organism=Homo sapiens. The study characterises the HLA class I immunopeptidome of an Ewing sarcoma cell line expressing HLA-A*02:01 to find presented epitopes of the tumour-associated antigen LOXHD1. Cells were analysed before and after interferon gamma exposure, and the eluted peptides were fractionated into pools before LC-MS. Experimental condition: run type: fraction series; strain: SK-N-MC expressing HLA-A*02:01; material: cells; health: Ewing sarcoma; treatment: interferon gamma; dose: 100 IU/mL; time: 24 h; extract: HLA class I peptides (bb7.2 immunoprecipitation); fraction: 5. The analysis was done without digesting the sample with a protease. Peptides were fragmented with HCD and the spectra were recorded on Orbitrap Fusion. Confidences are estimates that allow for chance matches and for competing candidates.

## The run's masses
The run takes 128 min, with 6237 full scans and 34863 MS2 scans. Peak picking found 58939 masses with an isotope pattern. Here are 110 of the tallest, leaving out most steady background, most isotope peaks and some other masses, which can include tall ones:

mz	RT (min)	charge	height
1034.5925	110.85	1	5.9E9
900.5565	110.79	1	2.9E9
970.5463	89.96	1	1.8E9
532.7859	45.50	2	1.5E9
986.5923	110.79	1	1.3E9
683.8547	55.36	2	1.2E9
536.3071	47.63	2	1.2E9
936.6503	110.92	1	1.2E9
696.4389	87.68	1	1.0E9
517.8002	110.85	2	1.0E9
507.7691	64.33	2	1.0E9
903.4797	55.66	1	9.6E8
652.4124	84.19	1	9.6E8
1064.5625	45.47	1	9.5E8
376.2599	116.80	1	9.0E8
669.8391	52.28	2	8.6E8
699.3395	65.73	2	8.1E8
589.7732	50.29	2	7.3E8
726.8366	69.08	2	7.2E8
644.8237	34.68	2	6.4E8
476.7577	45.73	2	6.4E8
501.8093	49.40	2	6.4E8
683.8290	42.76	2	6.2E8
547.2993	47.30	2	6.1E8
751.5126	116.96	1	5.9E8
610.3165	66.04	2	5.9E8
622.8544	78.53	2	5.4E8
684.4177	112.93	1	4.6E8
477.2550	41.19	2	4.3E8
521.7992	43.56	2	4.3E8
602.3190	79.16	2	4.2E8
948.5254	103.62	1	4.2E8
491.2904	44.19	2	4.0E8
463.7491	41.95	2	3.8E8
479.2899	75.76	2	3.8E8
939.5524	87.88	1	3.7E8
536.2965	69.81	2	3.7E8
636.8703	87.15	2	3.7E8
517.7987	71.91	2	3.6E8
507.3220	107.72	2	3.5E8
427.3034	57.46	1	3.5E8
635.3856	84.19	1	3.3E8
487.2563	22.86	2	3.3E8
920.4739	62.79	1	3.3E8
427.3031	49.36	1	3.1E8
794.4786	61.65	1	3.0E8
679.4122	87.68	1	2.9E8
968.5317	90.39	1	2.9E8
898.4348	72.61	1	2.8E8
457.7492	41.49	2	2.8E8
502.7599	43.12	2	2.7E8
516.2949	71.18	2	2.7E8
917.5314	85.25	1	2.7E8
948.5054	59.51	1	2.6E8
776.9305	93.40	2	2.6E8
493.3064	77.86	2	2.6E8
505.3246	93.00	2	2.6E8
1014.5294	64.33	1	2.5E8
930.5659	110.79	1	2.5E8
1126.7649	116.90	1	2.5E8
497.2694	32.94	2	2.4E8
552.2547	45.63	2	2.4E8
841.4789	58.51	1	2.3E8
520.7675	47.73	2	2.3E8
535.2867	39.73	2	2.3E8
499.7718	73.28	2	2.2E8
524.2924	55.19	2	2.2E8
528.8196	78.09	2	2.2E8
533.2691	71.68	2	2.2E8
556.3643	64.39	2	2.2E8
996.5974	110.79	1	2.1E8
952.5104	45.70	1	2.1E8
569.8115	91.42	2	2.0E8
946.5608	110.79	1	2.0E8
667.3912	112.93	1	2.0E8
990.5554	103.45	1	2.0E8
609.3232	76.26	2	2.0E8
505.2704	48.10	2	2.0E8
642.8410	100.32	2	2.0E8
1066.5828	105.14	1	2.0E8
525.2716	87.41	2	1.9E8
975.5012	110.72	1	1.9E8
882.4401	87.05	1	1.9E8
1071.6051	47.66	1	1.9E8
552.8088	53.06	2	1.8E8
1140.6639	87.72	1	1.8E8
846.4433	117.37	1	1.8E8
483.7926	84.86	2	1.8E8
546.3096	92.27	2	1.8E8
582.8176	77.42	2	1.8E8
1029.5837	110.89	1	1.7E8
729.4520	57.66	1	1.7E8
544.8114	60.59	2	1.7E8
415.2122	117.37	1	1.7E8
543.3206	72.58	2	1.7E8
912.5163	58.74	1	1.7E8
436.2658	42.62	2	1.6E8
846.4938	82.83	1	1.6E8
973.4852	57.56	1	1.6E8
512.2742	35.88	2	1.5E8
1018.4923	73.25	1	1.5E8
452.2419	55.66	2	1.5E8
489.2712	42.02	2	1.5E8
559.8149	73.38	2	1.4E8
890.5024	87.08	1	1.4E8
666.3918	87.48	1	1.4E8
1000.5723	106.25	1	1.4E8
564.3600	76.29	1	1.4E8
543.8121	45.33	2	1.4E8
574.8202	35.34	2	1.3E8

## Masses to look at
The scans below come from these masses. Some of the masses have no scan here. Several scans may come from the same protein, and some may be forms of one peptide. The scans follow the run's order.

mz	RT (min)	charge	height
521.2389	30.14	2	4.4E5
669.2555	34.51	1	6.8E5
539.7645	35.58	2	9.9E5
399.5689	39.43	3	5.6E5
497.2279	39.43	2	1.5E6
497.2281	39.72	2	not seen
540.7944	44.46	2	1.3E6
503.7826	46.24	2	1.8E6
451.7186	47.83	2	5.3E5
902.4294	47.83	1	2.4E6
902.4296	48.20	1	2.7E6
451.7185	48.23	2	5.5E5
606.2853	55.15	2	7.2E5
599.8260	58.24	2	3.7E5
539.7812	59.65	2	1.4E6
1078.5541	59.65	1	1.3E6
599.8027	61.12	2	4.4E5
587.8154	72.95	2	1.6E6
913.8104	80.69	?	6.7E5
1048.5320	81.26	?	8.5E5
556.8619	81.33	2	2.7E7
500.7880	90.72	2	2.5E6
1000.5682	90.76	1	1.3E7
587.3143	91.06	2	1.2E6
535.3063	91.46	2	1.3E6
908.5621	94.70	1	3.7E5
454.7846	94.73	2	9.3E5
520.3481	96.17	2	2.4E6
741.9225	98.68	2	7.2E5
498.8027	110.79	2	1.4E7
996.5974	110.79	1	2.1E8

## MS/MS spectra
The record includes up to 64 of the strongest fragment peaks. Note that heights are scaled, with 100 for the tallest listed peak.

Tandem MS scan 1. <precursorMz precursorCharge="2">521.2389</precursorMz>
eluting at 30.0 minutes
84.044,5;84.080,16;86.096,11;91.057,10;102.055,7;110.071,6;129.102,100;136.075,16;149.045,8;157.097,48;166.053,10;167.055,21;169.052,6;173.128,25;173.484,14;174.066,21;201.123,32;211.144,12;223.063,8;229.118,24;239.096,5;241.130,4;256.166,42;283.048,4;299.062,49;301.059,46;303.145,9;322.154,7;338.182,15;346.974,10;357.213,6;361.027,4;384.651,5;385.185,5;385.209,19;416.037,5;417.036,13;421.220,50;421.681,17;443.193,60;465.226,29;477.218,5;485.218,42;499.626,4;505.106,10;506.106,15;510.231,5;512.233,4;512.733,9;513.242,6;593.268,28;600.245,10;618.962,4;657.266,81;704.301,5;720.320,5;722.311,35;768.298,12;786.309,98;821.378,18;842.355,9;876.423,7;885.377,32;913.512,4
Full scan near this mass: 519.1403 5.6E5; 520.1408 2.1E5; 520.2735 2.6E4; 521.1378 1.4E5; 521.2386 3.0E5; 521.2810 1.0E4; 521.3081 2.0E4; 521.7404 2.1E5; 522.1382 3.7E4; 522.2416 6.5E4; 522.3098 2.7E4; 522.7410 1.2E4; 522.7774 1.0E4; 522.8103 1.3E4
ID: GVVEGDYRM(ox), 0.99
Fragment assignments: 84.04 -> immonium E-H2O; 102.06 -> immonium E; 129.10 -> a(2); 136.08 -> immonium Y; 157.10 -> b(2); 166.05 -> y(1); 201.12 -> int VE-CO; 229.12 -> int VE; 256.17 -> b(3); 322.15 -> y(2); 357.21 -> a(4); 384.65 -> y(6)-H2O(2+); 385.21 -> b(4); 421.22 -> y(3)-CH4SO; 443.19 -> y(7)(2+); 485.22 -> y(3); 512.23 -> parent-H2O(2+); 593.27 -> y(5)-CH4SO; 600.25 -> y(4); 657.27 -> y(5); 720.32 -> b(7); 722.31 -> y(6)-CH4SO; 768.30 -> y(6)-H2O; 786.31 -> y(6); 821.38 -> y(7)-CH4SO; 876.42 -> b(8); 885.38 -> y(7)

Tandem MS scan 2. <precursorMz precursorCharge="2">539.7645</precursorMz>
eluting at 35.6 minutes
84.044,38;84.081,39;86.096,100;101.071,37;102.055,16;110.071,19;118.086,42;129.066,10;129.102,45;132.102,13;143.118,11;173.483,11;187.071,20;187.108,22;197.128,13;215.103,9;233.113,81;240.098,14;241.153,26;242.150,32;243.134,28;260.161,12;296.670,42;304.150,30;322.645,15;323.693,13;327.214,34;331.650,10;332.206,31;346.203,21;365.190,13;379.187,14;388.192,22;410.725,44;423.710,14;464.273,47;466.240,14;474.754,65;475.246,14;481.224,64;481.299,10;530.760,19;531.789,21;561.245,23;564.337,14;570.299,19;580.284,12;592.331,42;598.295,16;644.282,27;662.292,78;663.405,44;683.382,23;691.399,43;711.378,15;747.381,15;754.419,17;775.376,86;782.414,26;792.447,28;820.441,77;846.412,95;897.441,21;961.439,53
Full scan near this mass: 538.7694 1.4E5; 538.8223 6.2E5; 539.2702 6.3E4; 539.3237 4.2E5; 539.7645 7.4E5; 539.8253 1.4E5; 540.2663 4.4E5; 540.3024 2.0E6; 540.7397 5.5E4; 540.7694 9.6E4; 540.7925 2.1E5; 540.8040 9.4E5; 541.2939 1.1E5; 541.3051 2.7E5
ID: RM(ox)EQTIADV, 0.80 / REM(ox)QTIADV, 0.20
Fragment assignments (first sequence): 84.04 -> immonium E-H2O; 86.10 -> immonium L/I; 101.07 -> immonium Q; 102.06 -> immonium E; 118.09 -> y(1); 215.10 -> y(2)-H2O; 233.11 -> y(2); 304.15 -> y(3); 322.65 -> b(5)-H2O(2+); 331.65 -> b(5)(2+); 379.19 -> b(6)-H2O(2+); 388.19 -> b(6)(2+); 423.71 -> b(7)(2+); 481.22 -> b(8)(2+); 530.76 -> parent-H2O(2+); 561.25 -> b(4); 598.30 -> b(5)-CH4SO; 644.28 -> b(5)-H2O; 662.29 -> b(5); 711.38 -> b(6)-CH4SO; 747.38 -> a(6); 775.38 -> b(6); 782.41 -> b(7)-CH4SO; 846.41 -> b(7); 897.44 -> b(8)-CH4SO; 961.44 -> b(8)

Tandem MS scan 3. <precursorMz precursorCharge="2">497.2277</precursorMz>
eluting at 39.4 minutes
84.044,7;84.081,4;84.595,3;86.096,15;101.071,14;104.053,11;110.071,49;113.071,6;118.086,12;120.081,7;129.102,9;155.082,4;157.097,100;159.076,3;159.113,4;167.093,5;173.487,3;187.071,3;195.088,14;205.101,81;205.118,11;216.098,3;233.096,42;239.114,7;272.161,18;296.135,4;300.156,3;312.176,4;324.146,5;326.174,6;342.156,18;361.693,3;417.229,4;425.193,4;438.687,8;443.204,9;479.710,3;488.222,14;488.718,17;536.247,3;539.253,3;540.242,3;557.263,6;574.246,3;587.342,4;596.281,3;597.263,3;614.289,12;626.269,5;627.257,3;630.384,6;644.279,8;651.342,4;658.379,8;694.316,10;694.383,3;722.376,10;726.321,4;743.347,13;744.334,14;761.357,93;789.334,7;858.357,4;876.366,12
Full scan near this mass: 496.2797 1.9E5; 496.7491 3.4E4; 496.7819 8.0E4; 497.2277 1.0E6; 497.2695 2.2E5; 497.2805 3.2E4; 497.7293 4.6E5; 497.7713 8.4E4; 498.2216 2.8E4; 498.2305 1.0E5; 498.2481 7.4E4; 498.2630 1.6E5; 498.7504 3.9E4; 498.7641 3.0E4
ID: TMFGHTNSV, 0.99
Fragment assignments: 104.05 -> immonium M; 110.07 -> immonium H; 118.09 -> y(1); 120.08 -> immonium F; 167.09 -> int GH-CO; 195.09 -> int GH; 205.10 -> a(2); 205.12 -> y(2); 216.10 -> int TN; 233.10 -> b(2); 239.11 -> int HT; 296.14 -> int GHT; 342.16 -> int FGH; 438.69 -> b(8)(2+); 443.20 -> int FGHT; 488.22 -> parent-H2O(2+); 488.72 -> parent-NH3(2+); 539.25 -> y(5)-H2O; 540.24 -> y(5)-NH3; 557.26 -> y(5); 574.25 -> b(5); 596.28 -> y(6)-H2O; 597.26 -> y(6)-NH3; 614.29 -> y(6); 743.35 -> y(7)-H2O; 744.33 -> y(7)-NH3; 761.36 -> y(7); 789.33 -> b(7); 858.36 -> b(8)-H2O; 876.37 -> b(8)

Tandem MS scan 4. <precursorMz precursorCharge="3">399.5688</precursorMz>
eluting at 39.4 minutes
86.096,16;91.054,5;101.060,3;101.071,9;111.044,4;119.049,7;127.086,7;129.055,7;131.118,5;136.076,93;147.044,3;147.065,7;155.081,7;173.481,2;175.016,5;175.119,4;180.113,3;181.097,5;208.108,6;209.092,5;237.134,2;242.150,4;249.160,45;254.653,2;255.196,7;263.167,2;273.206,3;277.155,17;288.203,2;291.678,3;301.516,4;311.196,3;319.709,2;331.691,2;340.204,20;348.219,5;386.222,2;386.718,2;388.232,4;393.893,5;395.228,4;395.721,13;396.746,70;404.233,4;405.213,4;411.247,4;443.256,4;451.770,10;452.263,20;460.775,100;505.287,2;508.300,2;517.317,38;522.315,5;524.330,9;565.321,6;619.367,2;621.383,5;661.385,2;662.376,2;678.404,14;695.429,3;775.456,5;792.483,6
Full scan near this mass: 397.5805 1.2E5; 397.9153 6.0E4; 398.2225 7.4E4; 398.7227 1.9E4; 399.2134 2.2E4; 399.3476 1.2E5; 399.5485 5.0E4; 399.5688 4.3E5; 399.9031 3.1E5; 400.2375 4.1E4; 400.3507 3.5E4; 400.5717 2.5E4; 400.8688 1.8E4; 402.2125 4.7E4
ID: YLQPGPPRRL, 0.99
Fragment assignments: 86.10 -> immonium L/I; 101.07 -> immonium Q; 127.09 -> int PG-CO; 136.08 -> immonium Y; 155.08 -> int PG; 242.15 -> int LQ; 249.16 -> a(2); 277.16 -> b(2); 288.20 -> y(2); 311.20 -> y(5)-NH3(2+); 319.71 -> y(5)(2+); 348.22 -> y(6)(2+); 388.23 -> y(7)-NH3(2+); 393.89 -> parent-NH3(3+); 396.75 -> y(7)(2+); 405.21 -> b(3); 452.26 -> y(8)-NH3(2+); 460.78 -> y(8)(2+); 505.29 -> int PGPPR; 517.32 -> y(9)(2+); 524.33 -> y(4)-NH3; 621.38 -> y(5)-NH3; 661.39 -> int PGPPRR; 678.40 -> y(6)-NH3; 695.43 -> y(6); 775.46 -> y(7)-NH3; 792.48 -> y(7)

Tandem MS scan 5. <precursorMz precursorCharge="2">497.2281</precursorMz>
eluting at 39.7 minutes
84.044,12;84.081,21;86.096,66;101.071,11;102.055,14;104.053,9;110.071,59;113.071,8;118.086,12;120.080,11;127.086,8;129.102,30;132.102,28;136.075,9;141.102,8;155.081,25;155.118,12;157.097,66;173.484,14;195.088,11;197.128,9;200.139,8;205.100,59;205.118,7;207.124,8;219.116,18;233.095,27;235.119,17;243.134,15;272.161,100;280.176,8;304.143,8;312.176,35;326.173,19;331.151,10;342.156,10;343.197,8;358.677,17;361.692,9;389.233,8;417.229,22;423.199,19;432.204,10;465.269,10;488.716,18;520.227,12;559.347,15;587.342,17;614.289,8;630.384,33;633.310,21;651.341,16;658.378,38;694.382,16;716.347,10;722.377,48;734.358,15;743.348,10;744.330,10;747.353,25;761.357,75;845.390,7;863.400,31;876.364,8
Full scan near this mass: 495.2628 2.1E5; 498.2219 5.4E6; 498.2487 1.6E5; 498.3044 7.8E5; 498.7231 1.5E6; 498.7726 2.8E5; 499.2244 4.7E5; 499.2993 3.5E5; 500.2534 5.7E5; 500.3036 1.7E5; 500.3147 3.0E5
Same precursor as scan 3 and at about the same time. Recurring here: scan 3's b(2), b(8), y(1), y(2), y(6) and y(7).
ID: TMFGHTNSV, 0.95
Fragment assignments: 104.05 -> immonium M; 110.07 -> immonium H; 118.09 -> y(1); 120.08 -> immonium F; 205.10 -> a(2); 205.12 -> y(2); 233.10 -> b(2); 342.16 -> int FGH; 488.72 -> parent-NH3(2+); 614.29 -> y(6); 743.35 -> y(7)-H2O; 744.33 -> y(7)-NH3; 761.36 -> y(7); 876.36 -> b(8)

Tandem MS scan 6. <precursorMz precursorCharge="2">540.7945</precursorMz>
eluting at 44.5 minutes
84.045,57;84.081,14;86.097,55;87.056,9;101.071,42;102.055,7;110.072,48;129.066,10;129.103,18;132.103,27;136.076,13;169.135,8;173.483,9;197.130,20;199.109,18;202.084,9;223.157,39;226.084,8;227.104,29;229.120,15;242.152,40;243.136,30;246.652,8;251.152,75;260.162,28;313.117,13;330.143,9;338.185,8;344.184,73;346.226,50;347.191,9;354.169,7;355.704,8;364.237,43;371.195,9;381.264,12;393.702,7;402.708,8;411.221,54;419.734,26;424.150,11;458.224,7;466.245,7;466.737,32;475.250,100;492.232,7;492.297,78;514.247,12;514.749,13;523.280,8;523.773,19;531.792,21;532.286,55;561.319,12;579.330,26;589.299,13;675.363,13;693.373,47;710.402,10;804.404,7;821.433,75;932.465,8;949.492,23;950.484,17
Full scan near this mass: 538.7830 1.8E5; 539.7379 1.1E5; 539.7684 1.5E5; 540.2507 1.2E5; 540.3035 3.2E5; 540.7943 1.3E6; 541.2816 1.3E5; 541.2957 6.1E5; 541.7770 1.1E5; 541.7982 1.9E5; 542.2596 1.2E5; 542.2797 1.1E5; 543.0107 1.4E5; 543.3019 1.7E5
ID: HLLQSNQQL, 0.99
Fragment assignments: 84.05 -> immonium Q-NH3; 86.10 -> immonium L/I; 87.06 -> immonium N; 101.07 -> immonium Q; 110.07 -> immonium H; 132.10 -> y(1); 202.08 -> int SN; 223.16 -> a(2); 242.15 -> y(2)-H2O; 243.14 -> y(2)-NH3; 246.65 -> b(4)(2+); 251.15 -> b(2); 260.16 -> y(2); 330.14 -> int QSN; 338.19 -> b(6)-H2O(2+); 346.23 -> b(3)-H2O; 347.19 -> b(6)(2+); 364.24 -> b(3); 371.20 -> y(3)-NH3; 402.71 -> b(7)-NH3(2+); 411.22 -> b(7)(2+); 466.25 -> b(8)-H2O(2+); 466.74 -> b(8)-NH3(2+); 475.25 -> b(8)(2+); 492.30 -> b(4); 531.79 -> parent-H2O(2+); 532.29 -> parent-NH3(2+); 561.32 -> b(5)-H2O; 579.33 -> b(5); 589.30 -> y(5); 675.36 -> b(6)-H2O; 693.37 -> b(6); 804.40 -> b(7)-NH3; 821.43 -> b(7); 932.47 -> b(8)-NH3; 949.49 -> b(8)

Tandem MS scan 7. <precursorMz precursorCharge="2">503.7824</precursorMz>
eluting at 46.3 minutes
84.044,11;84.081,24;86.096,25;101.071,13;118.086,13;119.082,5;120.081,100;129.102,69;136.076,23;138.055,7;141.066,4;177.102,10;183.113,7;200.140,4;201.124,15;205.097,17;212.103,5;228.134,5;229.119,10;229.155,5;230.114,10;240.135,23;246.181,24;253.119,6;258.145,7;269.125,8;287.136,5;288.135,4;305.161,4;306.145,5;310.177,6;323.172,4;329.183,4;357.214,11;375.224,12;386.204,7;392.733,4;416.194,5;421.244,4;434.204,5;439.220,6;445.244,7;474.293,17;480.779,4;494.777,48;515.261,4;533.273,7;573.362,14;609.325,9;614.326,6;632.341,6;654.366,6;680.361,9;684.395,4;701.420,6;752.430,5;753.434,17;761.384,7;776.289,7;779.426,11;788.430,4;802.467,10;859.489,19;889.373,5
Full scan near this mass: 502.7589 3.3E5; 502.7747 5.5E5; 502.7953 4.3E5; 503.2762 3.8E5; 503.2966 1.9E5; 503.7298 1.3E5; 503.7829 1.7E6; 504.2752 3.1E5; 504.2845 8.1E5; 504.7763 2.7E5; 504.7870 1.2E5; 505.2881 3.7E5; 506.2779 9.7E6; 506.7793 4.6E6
ID: FGTQVVEKV, 0.99
Fragment assignments: 84.04 -> immonium E-H2O; 84.08 -> immonium K-NH3; 101.07 -> immonium Q; 118.09 -> y(1); 120.08 -> immonium F; 177.10 -> a(2); 200.14 -> int QV-CO; 201.12 -> int VE-CO; 205.10 -> b(2); 212.10 -> int TQ-H2O; 228.13 -> int QV; 229.12 -> int VE; 229.16 -> y(2)-NH3; 230.11 -> int TQ; 240.14 -> int EK-H2O; 246.18 -> y(2); 258.15 -> int EK; 269.13 -> int GTQ-H2O; 287.14 -> int GTQ; 288.14 -> b(3)-H2O; 306.15 -> b(3); 329.18 -> int TQV; 357.21 -> y(3)-H2O; 375.22 -> y(3); 386.20 -> int GTQV; 392.73 -> y(7)-H2O(2+); 416.19 -> b(4)-H2O; 421.24 -> y(8)-H2O(2+); 434.20 -> b(4); 445.24 -> b(8)(2+); 474.29 -> y(4); 494.78 -> parent-H2O(2+); 515.26 -> b(5)-H2O; 533.27 -> b(5); 573.36 -> y(5); 614.33 -> b(6)-H2O; 632.34 -> b(6); 684.40 -> y(6)-NH3; 701.42 -> y(6); 761.38 -> b(7); 802.47 -> y(7); 859.49 -> y(8)

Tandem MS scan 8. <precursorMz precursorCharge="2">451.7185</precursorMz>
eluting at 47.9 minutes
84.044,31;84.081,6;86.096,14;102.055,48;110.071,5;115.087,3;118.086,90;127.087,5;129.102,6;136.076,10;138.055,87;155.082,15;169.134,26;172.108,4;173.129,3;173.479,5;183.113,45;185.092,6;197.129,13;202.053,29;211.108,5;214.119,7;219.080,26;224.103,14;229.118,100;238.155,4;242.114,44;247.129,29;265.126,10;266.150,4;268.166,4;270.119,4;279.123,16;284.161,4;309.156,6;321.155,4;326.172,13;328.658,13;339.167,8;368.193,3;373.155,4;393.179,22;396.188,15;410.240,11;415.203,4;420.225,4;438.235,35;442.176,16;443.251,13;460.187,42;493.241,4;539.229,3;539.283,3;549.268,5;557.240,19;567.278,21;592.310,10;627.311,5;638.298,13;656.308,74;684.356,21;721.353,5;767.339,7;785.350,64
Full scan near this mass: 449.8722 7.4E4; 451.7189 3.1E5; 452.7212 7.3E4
ID: AM(ox)PGSPVEV, 0.99
Fragment assignments: 84.04 -> immonium E-H2O; 102.06 -> immonium E; 118.09 -> y(1); 155.08 -> b(2)-CH4SO; 169.13 -> int PV-CO; 185.09 -> int SP; 197.13 -> int PV; 219.08 -> b(2); 224.10 -> int PGS-H2O; 229.12 -> y(2)-H2O; 242.11 -> int PGS; 247.13 -> y(2); 266.15 -> int SPV-H2O; 284.16 -> int SPV; 309.16 -> b(4)-CH4SO; 326.17 -> int PVE; 339.17 -> int PGSP; 373.16 -> b(4); 396.19 -> b(5)-CH4SO; 438.24 -> int PGSPV; 442.18 -> b(5)-H2O; 443.25 -> y(4); 460.19 -> b(5); 493.24 -> b(6)-CH4SO; 539.23 -> b(6)-H2O; 557.24 -> b(6); 567.28 -> int PGSPVE; 592.31 -> b(7)-CH4SO; 638.30 -> b(7)-H2O; 656.31 -> b(7); 684.36 -> y(7); 721.35 -> b(8)-CH4SO; 767.34 -> b(8)-H2O; 785.35 -> b(8)

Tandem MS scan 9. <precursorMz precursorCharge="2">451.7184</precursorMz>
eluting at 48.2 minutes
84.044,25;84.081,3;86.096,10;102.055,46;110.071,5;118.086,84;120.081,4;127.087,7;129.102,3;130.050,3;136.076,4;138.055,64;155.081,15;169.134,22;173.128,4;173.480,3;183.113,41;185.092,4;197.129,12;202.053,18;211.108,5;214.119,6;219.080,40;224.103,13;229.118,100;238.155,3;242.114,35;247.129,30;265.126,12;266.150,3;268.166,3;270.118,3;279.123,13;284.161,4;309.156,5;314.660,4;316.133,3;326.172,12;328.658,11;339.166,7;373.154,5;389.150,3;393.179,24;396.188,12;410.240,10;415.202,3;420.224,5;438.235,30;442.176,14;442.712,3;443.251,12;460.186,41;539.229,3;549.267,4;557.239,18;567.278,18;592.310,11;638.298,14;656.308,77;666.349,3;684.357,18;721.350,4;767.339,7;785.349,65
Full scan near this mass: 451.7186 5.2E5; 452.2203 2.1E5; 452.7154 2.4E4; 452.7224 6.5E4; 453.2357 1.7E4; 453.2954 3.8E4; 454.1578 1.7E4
The same precursor as scan 8 and at about the same time. The peaks in common include that scan's b(5), b(6), b(7), b(8), y(1), y(2), y(4) and y(7).
ID: AM(ox)PGSPVEV, 0.99
Fragment assignments: 84.04 -> immonium E-H2O; 102.06 -> immonium E; 118.09 -> y(1); 155.08 -> b(2)-CH4SO; 169.13 -> int PV-CO; 185.09 -> int SP; 197.13 -> int PV; 219.08 -> b(2); 224.10 -> int PGS-H2O; 229.12 -> y(2)-H2O; 242.11 -> int PGS; 247.13 -> y(2); 266.15 -> int SPV-H2O; 284.16 -> int SPV; 309.16 -> b(4)-CH4SO; 316.13 -> b(3); 326.17 -> int PVE; 339.17 -> int PGSP; 373.15 -> b(4); 389.15 -> int M(ox)PGS; 396.19 -> b(5)-CH4SO; 438.24 -> int PGSPV; 442.18 -> b(5)-H2O; 442.71 -> parent-H2O(2+); 443.25 -> y(4); 460.19 -> b(5); 539.23 -> b(6)-H2O; 557.24 -> b(6); 567.28 -> int PGSPVE; 592.31 -> b(7)-CH4SO; 638.30 -> b(7)-H2O; 656.31 -> b(7); 666.35 -> y(7)-H2O; 684.36 -> y(7); 721.35 -> b(8)-CH4SO; 767.34 -> b(8)-H2O; 785.35 -> b(8)

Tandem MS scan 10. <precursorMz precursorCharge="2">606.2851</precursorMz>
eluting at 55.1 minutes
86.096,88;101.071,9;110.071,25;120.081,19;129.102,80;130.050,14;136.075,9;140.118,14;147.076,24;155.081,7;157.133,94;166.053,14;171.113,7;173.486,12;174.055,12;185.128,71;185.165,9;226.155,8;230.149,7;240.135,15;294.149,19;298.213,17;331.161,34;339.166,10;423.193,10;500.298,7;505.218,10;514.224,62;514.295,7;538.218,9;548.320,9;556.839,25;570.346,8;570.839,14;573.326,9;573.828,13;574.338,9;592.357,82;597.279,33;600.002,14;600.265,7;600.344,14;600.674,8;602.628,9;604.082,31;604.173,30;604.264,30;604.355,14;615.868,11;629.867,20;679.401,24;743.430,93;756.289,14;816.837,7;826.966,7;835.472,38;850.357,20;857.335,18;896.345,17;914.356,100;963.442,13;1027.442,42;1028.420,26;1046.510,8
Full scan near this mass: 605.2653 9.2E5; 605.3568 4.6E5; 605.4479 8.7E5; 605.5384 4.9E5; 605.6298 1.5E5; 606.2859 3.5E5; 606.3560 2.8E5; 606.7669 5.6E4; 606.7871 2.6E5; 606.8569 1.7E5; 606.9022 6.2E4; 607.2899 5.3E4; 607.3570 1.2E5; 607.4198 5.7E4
ID: unidentified

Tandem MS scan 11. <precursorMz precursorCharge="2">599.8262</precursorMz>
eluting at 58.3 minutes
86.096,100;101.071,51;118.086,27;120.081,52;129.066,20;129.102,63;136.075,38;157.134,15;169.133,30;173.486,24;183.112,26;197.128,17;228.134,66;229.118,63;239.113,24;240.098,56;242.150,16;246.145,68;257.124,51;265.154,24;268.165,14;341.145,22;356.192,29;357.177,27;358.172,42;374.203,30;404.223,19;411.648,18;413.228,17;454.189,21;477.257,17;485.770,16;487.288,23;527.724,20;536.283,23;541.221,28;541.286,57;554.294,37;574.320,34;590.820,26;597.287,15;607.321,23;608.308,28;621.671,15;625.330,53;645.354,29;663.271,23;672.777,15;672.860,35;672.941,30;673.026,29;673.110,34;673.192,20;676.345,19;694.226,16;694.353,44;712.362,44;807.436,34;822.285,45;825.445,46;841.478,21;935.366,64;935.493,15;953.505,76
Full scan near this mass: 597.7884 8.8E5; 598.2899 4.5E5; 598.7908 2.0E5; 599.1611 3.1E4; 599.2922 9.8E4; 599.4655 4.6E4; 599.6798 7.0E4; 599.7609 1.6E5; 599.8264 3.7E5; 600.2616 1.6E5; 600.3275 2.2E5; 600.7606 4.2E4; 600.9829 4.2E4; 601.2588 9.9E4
ID: QQTPVASIQQV, 0.99
Fragment assignments: 86.10 -> immonium L/I; 101.07 -> a(1); 118.09 -> y(1); 169.13 -> int PV-CO; 197.13 -> int PV; 228.13 -> y(2)-H2O; 229.12 -> y(2)-NH3; 239.11 -> b(2)-H2O; 240.10 -> b(2)-NH3; 242.15 -> int IQ; 246.15 -> y(2); 257.12 -> b(2); 268.17 -> int PVA; 341.15 -> b(3)-NH3; 356.19 -> y(3)-H2O; 357.18 -> y(3)-NH3; 358.17 -> b(3); 374.20 -> y(3); 487.29 -> y(4); 536.28 -> b(5)-H2O; 554.29 -> b(5); 574.32 -> y(5); 590.82 -> parent-H2O(2+); 607.32 -> b(6)-H2O; 608.31 -> b(6)-NH3; 625.33 -> b(6); 645.35 -> y(6); 694.35 -> b(7)-H2O; 712.36 -> b(7); 807.44 -> b(8)-H2O; 825.45 -> b(8); 841.48 -> y(8); 935.49 -> b(9)-H2O; 953.51 -> b(9)

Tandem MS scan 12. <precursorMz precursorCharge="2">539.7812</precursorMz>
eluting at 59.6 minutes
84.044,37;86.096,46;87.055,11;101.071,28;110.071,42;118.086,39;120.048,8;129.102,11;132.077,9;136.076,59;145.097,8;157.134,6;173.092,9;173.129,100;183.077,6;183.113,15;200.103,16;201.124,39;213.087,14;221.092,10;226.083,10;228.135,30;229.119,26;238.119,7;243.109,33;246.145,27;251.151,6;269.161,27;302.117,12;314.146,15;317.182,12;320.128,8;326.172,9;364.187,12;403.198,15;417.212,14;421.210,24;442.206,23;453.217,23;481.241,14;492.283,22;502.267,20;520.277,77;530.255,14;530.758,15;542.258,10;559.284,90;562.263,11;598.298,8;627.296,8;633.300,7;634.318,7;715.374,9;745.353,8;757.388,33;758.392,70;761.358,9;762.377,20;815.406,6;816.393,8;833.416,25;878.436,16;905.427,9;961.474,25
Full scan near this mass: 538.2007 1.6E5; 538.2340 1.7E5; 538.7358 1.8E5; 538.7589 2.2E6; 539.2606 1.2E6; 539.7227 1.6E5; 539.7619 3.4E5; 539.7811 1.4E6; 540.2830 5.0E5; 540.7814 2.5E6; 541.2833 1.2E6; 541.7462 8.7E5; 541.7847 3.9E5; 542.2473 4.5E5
ID: SLYGVNQAQV, 0.99
Fragment assignments: 84.04 -> immonium Q-NH3; 86.10 -> immonium L/I; 87.06 -> immonium N; 101.07 -> immonium Q; 118.09 -> y(1); 136.08 -> immonium Y; 173.13 -> a(2); 183.11 -> b(2)-H2O; 200.10 -> int QA; 201.12 -> b(2); 221.09 -> int YG; 228.14 -> y(2)-H2O; 229.12 -> y(2)-NH3; 243.11 -> int NQ; 246.15 -> y(2); 314.15 -> int NQA; 317.18 -> y(3); 364.19 -> b(3); 403.20 -> b(4)-H2O; 421.21 -> b(4); 442.21 -> int NQAQ; 492.28 -> a(5); 502.27 -> b(5)-H2O; 520.28 -> b(5); 542.26 -> y(5)-NH3; 559.28 -> y(5); 634.32 -> b(6); 715.37 -> y(7); 745.35 -> b(7)-NH3; 762.38 -> b(7); 815.41 -> b(8)-H2O; 816.39 -> b(8)-NH3; 833.42 -> b(8); 878.44 -> y(8); 961.47 -> b(9)

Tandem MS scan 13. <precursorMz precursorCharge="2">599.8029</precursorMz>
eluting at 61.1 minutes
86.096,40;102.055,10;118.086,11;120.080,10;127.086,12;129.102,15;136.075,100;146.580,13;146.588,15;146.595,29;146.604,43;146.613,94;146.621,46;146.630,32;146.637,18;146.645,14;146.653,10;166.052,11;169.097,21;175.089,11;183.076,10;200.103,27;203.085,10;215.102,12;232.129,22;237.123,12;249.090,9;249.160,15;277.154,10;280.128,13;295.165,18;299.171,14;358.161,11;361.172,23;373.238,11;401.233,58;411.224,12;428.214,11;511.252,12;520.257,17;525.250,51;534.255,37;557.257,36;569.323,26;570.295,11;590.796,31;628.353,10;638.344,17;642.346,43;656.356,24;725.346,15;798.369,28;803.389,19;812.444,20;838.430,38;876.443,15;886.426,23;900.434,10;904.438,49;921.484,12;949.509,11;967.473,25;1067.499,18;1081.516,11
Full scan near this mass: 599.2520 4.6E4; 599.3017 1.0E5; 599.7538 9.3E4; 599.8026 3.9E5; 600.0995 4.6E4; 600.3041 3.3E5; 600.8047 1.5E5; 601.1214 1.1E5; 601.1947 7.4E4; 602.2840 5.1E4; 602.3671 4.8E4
ID: AQVEEPAIENV, 0.99
Fragment assignments: 86.10 -> immonium L/I; 102.06 -> immonium E; 118.09 -> y(1); 183.08 -> b(2)-NH3; 200.10 -> b(2); 215.10 -> y(2)-NH3; 232.13 -> y(2); 299.17 -> b(3); 358.16 -> int VEE; 361.17 -> y(3); 411.22 -> int EPAI; 428.21 -> b(4); 557.26 -> b(5); 590.80 -> parent-H2O(2+); 642.35 -> y(6); 725.35 -> b(7); 838.43 -> b(8); 900.43 -> y(8); 967.47 -> b(9); 1081.52 -> b(10)

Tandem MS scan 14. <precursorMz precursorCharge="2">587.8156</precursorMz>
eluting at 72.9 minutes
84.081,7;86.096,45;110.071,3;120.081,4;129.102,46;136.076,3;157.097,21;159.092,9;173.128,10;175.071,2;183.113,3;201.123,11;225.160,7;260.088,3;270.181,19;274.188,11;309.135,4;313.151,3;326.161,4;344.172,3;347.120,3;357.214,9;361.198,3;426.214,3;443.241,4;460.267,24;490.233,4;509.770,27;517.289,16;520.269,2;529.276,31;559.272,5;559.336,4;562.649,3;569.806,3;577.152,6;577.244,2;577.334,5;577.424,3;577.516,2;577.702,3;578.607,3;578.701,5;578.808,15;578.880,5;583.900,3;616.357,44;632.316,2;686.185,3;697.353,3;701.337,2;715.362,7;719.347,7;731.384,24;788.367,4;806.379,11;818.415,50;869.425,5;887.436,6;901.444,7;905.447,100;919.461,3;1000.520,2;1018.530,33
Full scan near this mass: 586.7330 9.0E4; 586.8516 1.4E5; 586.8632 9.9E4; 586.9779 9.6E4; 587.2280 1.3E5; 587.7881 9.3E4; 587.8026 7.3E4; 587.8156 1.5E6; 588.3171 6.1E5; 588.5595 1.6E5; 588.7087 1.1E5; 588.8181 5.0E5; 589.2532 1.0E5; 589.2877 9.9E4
ID: GVLSSDGVWRV, 0.99
Fragment assignments: 86.10 -> immonium L/I; 129.10 -> a(2); 157.10 -> b(2); 159.09 -> immonium W; 173.13 -> int LS-CO; 175.07 -> int SS; 183.11 -> int LS-H2O; 201.12 -> int LS; 260.09 -> int SDG; 270.18 -> b(3); 274.19 -> y(2); 347.12 -> int SSDG; 357.21 -> b(4); 443.24 -> y(3)-NH3; 460.27 -> y(3); 509.77 -> y(9)(2+); 520.27 -> b(10)-H2O(2+); 529.28 -> b(10)(2+); 559.27 -> b(6); 559.34 -> y(4); 578.81 -> parent-H2O(2+); 616.36 -> y(5); 697.35 -> b(8)-H2O; 715.36 -> b(8); 731.38 -> y(6); 818.42 -> y(7); 887.44 -> y(8)-H2O; 901.44 -> b(9); 905.45 -> y(8); 1000.52 -> y(9)-H2O; 1018.53 -> y(9)

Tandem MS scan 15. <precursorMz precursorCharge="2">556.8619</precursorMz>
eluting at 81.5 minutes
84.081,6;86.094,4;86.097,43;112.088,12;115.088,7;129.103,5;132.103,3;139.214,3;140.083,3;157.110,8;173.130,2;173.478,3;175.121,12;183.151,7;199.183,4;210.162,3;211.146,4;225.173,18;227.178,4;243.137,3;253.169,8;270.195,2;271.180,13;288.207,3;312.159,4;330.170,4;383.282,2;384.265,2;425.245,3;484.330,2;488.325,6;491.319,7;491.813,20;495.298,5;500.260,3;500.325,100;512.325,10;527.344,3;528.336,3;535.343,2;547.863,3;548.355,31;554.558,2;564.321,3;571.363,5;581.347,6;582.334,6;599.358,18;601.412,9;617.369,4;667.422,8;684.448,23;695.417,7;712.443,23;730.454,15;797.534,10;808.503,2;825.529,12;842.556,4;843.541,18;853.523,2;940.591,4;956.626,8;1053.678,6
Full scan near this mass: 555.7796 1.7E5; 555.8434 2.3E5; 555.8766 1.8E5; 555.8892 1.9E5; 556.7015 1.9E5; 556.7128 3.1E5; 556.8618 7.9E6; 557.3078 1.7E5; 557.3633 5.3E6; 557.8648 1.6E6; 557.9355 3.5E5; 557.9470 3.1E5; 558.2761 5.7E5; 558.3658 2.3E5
ID: RLLESLIRL, 0.99
Fragment assignments: 86.10 -> immonium L/I; 112.09 -> immonium R-NH3; 132.10 -> y(1); 199.18 -> int LL-CO; 227.18 -> int LL; 243.14 -> int LE; 253.17 -> b(2)-NH3; 270.20 -> b(2); 271.18 -> y(2)-NH3; 288.21 -> y(2); 312.16 -> int LES-H2O; 330.17 -> int LES; 383.28 -> b(3); 384.27 -> y(3)-NH3; 484.33 -> a(4); 491.32 -> b(8)(2+); 495.30 -> b(4)-NH3; 512.33 -> b(4); 547.86 -> parent-H2O(2+); 548.36 -> parent-NH3(2+); 571.36 -> a(5); 581.35 -> b(5)-H2O; 582.33 -> b(5)-NH3; 599.36 -> b(5); 601.41 -> y(5); 684.45 -> a(6); 695.42 -> b(6)-NH3; 712.44 -> b(6); 730.45 -> y(6); 797.53 -> a(7); 808.50 -> b(7)-NH3; 825.53 -> b(7); 843.54 -> y(7); 956.63 -> y(8)

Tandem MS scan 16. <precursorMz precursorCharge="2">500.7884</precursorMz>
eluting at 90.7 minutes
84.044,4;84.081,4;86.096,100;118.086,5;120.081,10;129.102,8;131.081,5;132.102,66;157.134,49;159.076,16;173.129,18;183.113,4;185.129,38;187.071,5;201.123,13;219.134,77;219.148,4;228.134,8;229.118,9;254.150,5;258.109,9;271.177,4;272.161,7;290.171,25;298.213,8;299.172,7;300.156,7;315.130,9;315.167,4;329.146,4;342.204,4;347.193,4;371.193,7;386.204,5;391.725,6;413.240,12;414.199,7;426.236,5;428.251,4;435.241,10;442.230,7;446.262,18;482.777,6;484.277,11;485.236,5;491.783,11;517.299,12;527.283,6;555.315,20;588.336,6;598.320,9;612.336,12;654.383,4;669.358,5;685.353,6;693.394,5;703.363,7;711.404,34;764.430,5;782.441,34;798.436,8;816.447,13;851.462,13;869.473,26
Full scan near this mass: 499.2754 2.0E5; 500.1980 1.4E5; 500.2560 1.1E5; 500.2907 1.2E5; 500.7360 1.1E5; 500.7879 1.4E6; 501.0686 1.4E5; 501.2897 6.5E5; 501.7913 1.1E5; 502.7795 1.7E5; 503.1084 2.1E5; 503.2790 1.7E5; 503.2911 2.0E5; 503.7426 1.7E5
ID: ALLDAAGVASL, 0.99
Fragment assignments: 86.10 -> immonium L/I; 131.08 -> int AS-CO; 132.10 -> y(1); 157.13 -> a(2); 159.08 -> int AS; 185.13 -> b(2); 187.07 -> int DA; 201.12 -> y(2)-H2O; 219.13 -> y(2); 228.13 -> int AGV; 229.12 -> int LD; 258.11 -> int DAA; 272.16 -> y(3)-H2O; 290.17 -> y(3); 298.21 -> b(3); 299.17 -> int AAGV; 300.16 -> int LDA; 315.13 -> int DAAG; 315.17 -> int GVAS; 342.20 -> int LLD; 371.19 -> int LDAA; 413.24 -> b(4); 428.25 -> y(5)-H2O; 446.26 -> y(5); 484.28 -> b(5); 491.78 -> parent-H2O(2+); 517.30 -> y(6); 555.32 -> b(6); 588.34 -> y(7); 612.34 -> b(7); 685.35 -> y(8)-H2O; 693.39 -> b(8)-H2O; 703.36 -> y(8); 711.40 -> b(8); 764.43 -> b(9)-H2O; 782.44 -> b(9); 798.44 -> y(9)-H2O; 816.45 -> y(9); 851.46 -> b(10)-H2O; 869.47 -> b(10)

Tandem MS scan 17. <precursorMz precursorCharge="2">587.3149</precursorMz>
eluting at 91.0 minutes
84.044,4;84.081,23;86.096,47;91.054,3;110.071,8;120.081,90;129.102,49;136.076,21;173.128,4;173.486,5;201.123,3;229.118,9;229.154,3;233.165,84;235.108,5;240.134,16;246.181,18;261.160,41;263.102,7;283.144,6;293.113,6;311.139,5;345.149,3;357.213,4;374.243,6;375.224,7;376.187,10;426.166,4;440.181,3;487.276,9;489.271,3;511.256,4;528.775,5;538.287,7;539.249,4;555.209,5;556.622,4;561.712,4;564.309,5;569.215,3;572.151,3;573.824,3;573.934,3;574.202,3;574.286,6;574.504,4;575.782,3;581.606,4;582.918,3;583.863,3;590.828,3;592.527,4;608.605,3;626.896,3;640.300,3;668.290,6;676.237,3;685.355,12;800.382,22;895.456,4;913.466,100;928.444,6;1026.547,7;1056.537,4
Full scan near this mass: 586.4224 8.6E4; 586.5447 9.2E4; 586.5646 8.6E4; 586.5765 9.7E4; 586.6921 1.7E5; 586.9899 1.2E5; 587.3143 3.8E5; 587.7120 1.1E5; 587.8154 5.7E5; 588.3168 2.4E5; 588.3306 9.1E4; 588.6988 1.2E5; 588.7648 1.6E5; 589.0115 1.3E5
ID: FILDFYEKV, 0.99
Fragment assignments: 84.04 -> immonium E-H2O; 84.08 -> immonium K-NH3; 86.10 -> immonium L/I; 120.08 -> immonium F; 136.08 -> immonium Y; 201.12 -> int LD-CO; 229.12 -> int LD; 229.15 -> y(2)-NH3; 233.17 -> a(2); 235.11 -> int DF-CO; 246.18 -> y(2); 261.16 -> b(2); 263.10 -> int DF; 283.14 -> int FY-CO; 293.11 -> int YE; 311.14 -> int FY; 357.21 -> y(3)-H2O; 374.24 -> b(3); 375.22 -> y(3); 376.19 -> int LDF; 426.17 -> int DFY; 440.18 -> int FYE; 489.27 -> b(4); 528.78 -> b(8)(2+); 538.29 -> y(4); 539.25 -> int LDFY; 555.21 -> int DFYE; 685.36 -> y(5); 800.38 -> y(6); 895.46 -> y(7)-H2O; 913.47 -> y(7); 928.44 -> b(7); 1026.55 -> y(8); 1056.54 -> b(8)

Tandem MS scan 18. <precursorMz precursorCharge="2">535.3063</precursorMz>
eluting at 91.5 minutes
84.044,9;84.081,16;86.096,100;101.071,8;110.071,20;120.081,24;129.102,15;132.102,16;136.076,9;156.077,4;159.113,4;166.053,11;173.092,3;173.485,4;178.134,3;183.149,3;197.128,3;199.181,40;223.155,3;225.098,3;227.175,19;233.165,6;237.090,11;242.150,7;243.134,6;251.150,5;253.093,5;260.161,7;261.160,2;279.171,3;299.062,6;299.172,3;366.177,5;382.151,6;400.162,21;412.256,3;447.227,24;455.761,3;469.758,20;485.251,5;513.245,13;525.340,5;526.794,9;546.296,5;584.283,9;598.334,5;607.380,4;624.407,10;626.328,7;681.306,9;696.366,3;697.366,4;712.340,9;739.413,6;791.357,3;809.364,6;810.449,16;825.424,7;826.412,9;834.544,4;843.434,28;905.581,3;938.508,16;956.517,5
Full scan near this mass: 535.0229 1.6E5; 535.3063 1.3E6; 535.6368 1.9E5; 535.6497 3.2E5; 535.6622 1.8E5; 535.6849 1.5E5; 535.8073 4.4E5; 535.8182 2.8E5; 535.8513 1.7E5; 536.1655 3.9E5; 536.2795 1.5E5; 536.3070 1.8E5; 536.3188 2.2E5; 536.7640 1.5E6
ID: LLFDHLAQL, 0.99
Fragment assignments: 84.04 -> immonium Q-NH3; 86.10 -> immonium L/I; 101.07 -> immonium Q; 110.07 -> immonium H; 120.08 -> immonium F; 132.10 -> y(1); 199.18 -> a(2); 223.16 -> int HL-CO; 225.10 -> int DH-CO; 227.18 -> b(2); 233.17 -> int LF-CO; 242.15 -> y(2)-H2O; 243.13 -> y(2)-NH3; 251.15 -> int HL; 253.09 -> int DH; 260.16 -> y(2); 261.16 -> int LF; 366.18 -> int DHL; 400.16 -> int FDH; 469.76 -> b(8)(2+); 513.25 -> int LFDH; 526.79 -> parent-NH3(2+); 598.33 -> a(5); 626.33 -> b(5); 696.37 -> y(6); 739.41 -> b(6); 810.45 -> b(7); 825.42 -> y(7)-H2O; 826.41 -> y(7)-NH3; 843.43 -> y(7); 938.51 -> b(8); 956.52 -> y(8)
Probably co-isolated: LLANIVPIAM(ox), charge 2, m/z 535.82; its peaks: 166.05 -> y(1); 237.09 -> y(2); 412.26 -> b(4); 447.23 -> y(4); 525.34 -> b(5); 546.30 -> y(5); 624.41 -> b(6); 834.54 -> b(8); 905.58 -> b(9)

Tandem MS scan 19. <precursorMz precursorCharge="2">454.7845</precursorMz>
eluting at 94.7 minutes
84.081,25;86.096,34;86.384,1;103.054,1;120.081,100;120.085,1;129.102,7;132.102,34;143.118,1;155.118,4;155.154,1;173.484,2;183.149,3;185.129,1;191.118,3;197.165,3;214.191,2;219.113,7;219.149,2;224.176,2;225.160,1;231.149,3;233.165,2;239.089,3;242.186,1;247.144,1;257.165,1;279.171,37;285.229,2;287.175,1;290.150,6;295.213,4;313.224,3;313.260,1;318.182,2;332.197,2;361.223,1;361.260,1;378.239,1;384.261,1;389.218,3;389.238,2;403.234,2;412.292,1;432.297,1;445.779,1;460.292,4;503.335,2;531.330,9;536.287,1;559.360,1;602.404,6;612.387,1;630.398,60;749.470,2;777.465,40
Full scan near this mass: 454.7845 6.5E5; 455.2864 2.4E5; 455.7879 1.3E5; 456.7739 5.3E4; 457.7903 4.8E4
ID: KLAFAVFL, 0.99
Fragment assignments: 84.08 -> immonium K-NH3; 86.10 -> immonium L/I; 120.08 -> immonium F; 132.10 -> y(1); 185.13 -> int LA; 191.12 -> int AF-CO; 214.19 -> a(2); 219.11 -> int AF; 219.15 -> int VF-CO; 224.18 -> b(2)-H2O; 225.16 -> b(2)-NH3; 242.19 -> b(2); 247.14 -> int VF; 257.17 -> b(5)-H2O(2+); 279.17 -> y(2); 285.23 -> a(3); 290.15 -> int AFA; 295.21 -> b(3)-H2O; 313.22 -> b(3); 318.18 -> int FAV; 332.20 -> int LAF; 378.24 -> y(3); 389.22 -> int AFAV; 389.24 -> b(7)(2+); 403.23 -> int LAFA; 432.30 -> a(4); 445.78 -> parent-H2O(2+); 460.29 -> b(4); 503.34 -> a(5); 531.33 -> b(5); 602.40 -> a(6); 612.39 -> b(6)-H2O; 630.40 -> b(6); 749.47 -> a(7); 777.47 -> b(7)

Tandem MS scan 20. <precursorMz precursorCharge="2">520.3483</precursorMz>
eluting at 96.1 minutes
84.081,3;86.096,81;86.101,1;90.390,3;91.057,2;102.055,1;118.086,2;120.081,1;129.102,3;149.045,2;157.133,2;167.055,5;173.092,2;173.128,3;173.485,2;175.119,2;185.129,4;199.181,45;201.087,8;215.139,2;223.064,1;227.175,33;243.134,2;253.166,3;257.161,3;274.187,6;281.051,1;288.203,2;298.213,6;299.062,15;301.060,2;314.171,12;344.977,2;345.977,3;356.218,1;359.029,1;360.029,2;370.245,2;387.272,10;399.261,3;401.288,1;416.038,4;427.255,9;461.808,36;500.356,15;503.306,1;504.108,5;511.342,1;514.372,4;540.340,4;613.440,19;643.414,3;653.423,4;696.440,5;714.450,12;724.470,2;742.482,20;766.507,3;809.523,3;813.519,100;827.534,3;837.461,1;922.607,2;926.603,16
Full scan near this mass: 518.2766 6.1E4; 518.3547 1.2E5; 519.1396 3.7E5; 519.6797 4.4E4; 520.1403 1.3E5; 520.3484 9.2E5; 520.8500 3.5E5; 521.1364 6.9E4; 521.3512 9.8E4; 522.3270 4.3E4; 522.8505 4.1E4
ID: ILAELLLRV, 0.99
Fragment assignments: 86.10 -> immonium L/I; 102.06 -> immonium E; 118.09 -> y(1); 157.13 -> int LA-CO; 173.09 -> int AE-CO; 185.13 -> int LA; 199.18 -> a(2); 201.09 -> int AE; 215.14 -> int EL-CO; 227.18 -> b(2); 243.13 -> int EL; 257.16 -> y(2)-NH3; 274.19 -> y(2); 298.21 -> b(3); 314.17 -> int LAE; 356.22 -> int ELL; 370.25 -> y(3)-NH3; 387.27 -> y(3); 399.26 -> a(4); 427.26 -> b(4); 461.81 -> b(8)(2+); 500.36 -> y(4); 511.34 -> parent-H2O(2+); 540.34 -> b(5); 613.44 -> y(5); 653.42 -> b(6); 724.47 -> y(6)-H2O; 742.48 -> y(6); 766.51 -> b(7); 813.52 -> y(7); 922.61 -> b(8); 926.60 -> y(8)

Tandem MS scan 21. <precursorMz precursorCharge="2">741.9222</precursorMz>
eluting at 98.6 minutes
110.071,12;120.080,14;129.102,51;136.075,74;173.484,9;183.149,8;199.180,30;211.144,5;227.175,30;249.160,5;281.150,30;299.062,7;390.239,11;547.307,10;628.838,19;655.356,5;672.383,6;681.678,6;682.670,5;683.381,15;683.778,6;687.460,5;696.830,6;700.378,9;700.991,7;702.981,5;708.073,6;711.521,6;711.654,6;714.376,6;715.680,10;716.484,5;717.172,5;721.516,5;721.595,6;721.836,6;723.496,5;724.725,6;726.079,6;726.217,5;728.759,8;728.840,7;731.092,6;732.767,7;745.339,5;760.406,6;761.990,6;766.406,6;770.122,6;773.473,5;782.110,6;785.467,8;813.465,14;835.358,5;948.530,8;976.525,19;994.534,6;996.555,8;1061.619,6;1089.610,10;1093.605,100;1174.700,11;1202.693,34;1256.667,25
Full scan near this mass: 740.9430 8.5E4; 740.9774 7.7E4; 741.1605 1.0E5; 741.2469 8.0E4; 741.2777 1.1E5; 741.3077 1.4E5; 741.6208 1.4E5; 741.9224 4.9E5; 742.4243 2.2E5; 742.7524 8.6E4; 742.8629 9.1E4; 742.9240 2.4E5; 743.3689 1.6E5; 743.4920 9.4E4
ID: LLYPLERGFIYV, 0.99
Fragment assignments: 120.08 -> immonium F; 136.08 -> immonium Y; 183.15 -> int PL-CO; 199.18 -> a(2); 211.14 -> int PL; 227.18 -> b(2); 281.15 -> y(2); 390.24 -> b(3); 547.31 -> y(9)(2+); 628.84 -> y(10)(2+); 683.38 -> b(11)(2+); 700.38 -> int PLERGF; 996.56 -> y(8); 1061.62 -> a(9); 1089.61 -> b(9); 1093.61 -> y(9); 1174.70 -> a(10); 1202.69 -> b(10); 1256.67 -> y(10)

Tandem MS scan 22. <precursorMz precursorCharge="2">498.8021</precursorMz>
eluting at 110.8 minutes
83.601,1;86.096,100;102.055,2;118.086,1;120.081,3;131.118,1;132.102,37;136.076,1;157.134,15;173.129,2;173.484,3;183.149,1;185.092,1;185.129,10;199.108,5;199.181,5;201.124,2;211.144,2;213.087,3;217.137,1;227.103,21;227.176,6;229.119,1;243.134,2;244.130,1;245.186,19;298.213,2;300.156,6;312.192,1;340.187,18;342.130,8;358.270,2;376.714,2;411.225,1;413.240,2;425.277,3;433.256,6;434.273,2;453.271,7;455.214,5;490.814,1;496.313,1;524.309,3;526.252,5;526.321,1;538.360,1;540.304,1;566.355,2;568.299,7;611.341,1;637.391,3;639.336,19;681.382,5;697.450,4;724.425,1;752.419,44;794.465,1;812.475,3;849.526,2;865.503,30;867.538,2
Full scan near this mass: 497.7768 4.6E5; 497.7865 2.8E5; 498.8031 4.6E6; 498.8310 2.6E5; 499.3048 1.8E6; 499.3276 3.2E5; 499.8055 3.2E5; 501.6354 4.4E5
ID: ALDPELLLL, 0.99
Fragment assignments: 86.10 -> immonium L/I; 102.06 -> immonium E; 132.10 -> y(1); 157.13 -> a(2); 185.09 -> int DP-CO; 185.13 -> b(2); 199.11 -> int PE-CO; 201.12 -> int LD-CO; 213.09 -> int DP; 227.10 -> int PE; 227.18 -> y(2)-H2O; 229.12 -> int LD; 243.13 -> int EL; 245.19 -> y(2); 300.16 -> b(3); 340.19 -> int PEL; 342.13 -> int DPE; 358.27 -> y(3); 453.27 -> int PELL; 455.21 -> int LDPE; 526.25 -> b(5); 566.36 -> int PELLL; 611.34 -> a(6); 639.34 -> b(6); 697.45 -> y(6); 724.43 -> a(7); 752.42 -> b(7); 794.47 -> y(7)-H2O; 812.48 -> y(7); 865.50 -> b(8)

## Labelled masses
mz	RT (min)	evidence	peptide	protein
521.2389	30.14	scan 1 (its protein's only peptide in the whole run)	GVVEGDYRM(ox)	BBS2 (rests on one peptide)
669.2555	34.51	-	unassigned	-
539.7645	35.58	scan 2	RM(ox)EQTIADV (uncertain)	CBFA2T2, if the peptide is right
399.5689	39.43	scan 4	YLQPGPPRRL	CCAR2
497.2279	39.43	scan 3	TMFGHTNSV	APAF1
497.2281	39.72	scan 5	TMFGHTNSV	APAF1
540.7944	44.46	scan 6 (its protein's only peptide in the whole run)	HLLQSNQQL	CEP164 (rests on one peptide)
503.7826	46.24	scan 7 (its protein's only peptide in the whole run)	FGTQVVEKV	C3 (rests on one peptide)
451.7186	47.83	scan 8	AM(ox)PGSPVEV	CBFA2T2
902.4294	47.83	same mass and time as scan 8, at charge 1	AM(ox)PGSPVEV	CBFA2T2
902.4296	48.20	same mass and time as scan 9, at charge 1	AM(ox)PGSPVEV	CBFA2T2
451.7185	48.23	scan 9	AM(ox)PGSPVEV	CBFA2T2
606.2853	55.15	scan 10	unassigned	-
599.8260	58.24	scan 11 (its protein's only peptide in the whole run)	QQTPVASIQQV	EP400 (rests on one peptide)
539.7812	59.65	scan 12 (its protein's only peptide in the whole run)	SLYGVNQAQV	SLC5A6 (rests on one peptide)
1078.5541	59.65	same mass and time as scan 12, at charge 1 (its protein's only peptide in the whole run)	SLYGVNQAQV	SLC5A6 (rests on one peptide)
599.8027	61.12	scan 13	AQVEEPAIENV	MCM9
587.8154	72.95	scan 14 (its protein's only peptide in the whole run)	GVLSSDGVWRV	MSTO1 (rests on one peptide)
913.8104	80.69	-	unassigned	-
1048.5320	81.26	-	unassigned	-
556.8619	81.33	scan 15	RLLESLIRL	MCM9
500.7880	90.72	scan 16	ALLDAAGVASL	HSPD1
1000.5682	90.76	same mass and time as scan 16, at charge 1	ALLDAAGVASL	HSPD1
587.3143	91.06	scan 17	FILDFYEKV	CENPI
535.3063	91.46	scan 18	LLFDHLAQL	CENPI
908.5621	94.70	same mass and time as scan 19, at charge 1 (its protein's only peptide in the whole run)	KLAFAVFL	ACVR2A (rests on one peptide)
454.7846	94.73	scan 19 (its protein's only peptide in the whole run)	KLAFAVFL	ACVR2A (rests on one peptide)
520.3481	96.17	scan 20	ILAELLLRV	CDK7
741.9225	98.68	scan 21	LLYPLERGFIYV	SSRP1
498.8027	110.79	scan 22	ALDPELLLL	CCAR2
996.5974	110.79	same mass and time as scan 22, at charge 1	ALDPELLLL	CCAR2

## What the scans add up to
- Scans 4 and 22: 2 peptides of Cell cycle and apoptosis regulator protein 2 (CCAR2, Q8N163). These scans cover residues 410-419 and 647-655 of its 923 residues.
- Scans 13 and 15: 2 peptides of DNA helicase MCM9 (MCM9, Q9NXL9). These scans cover residues 567-575 and 900-910 of its 1143 residues.
- Scans 17 and 18: 2 peptides of Centromere protein I (CENPI, Q92674). These scans cover residues 473-481 and 560-568 of its 756 residues.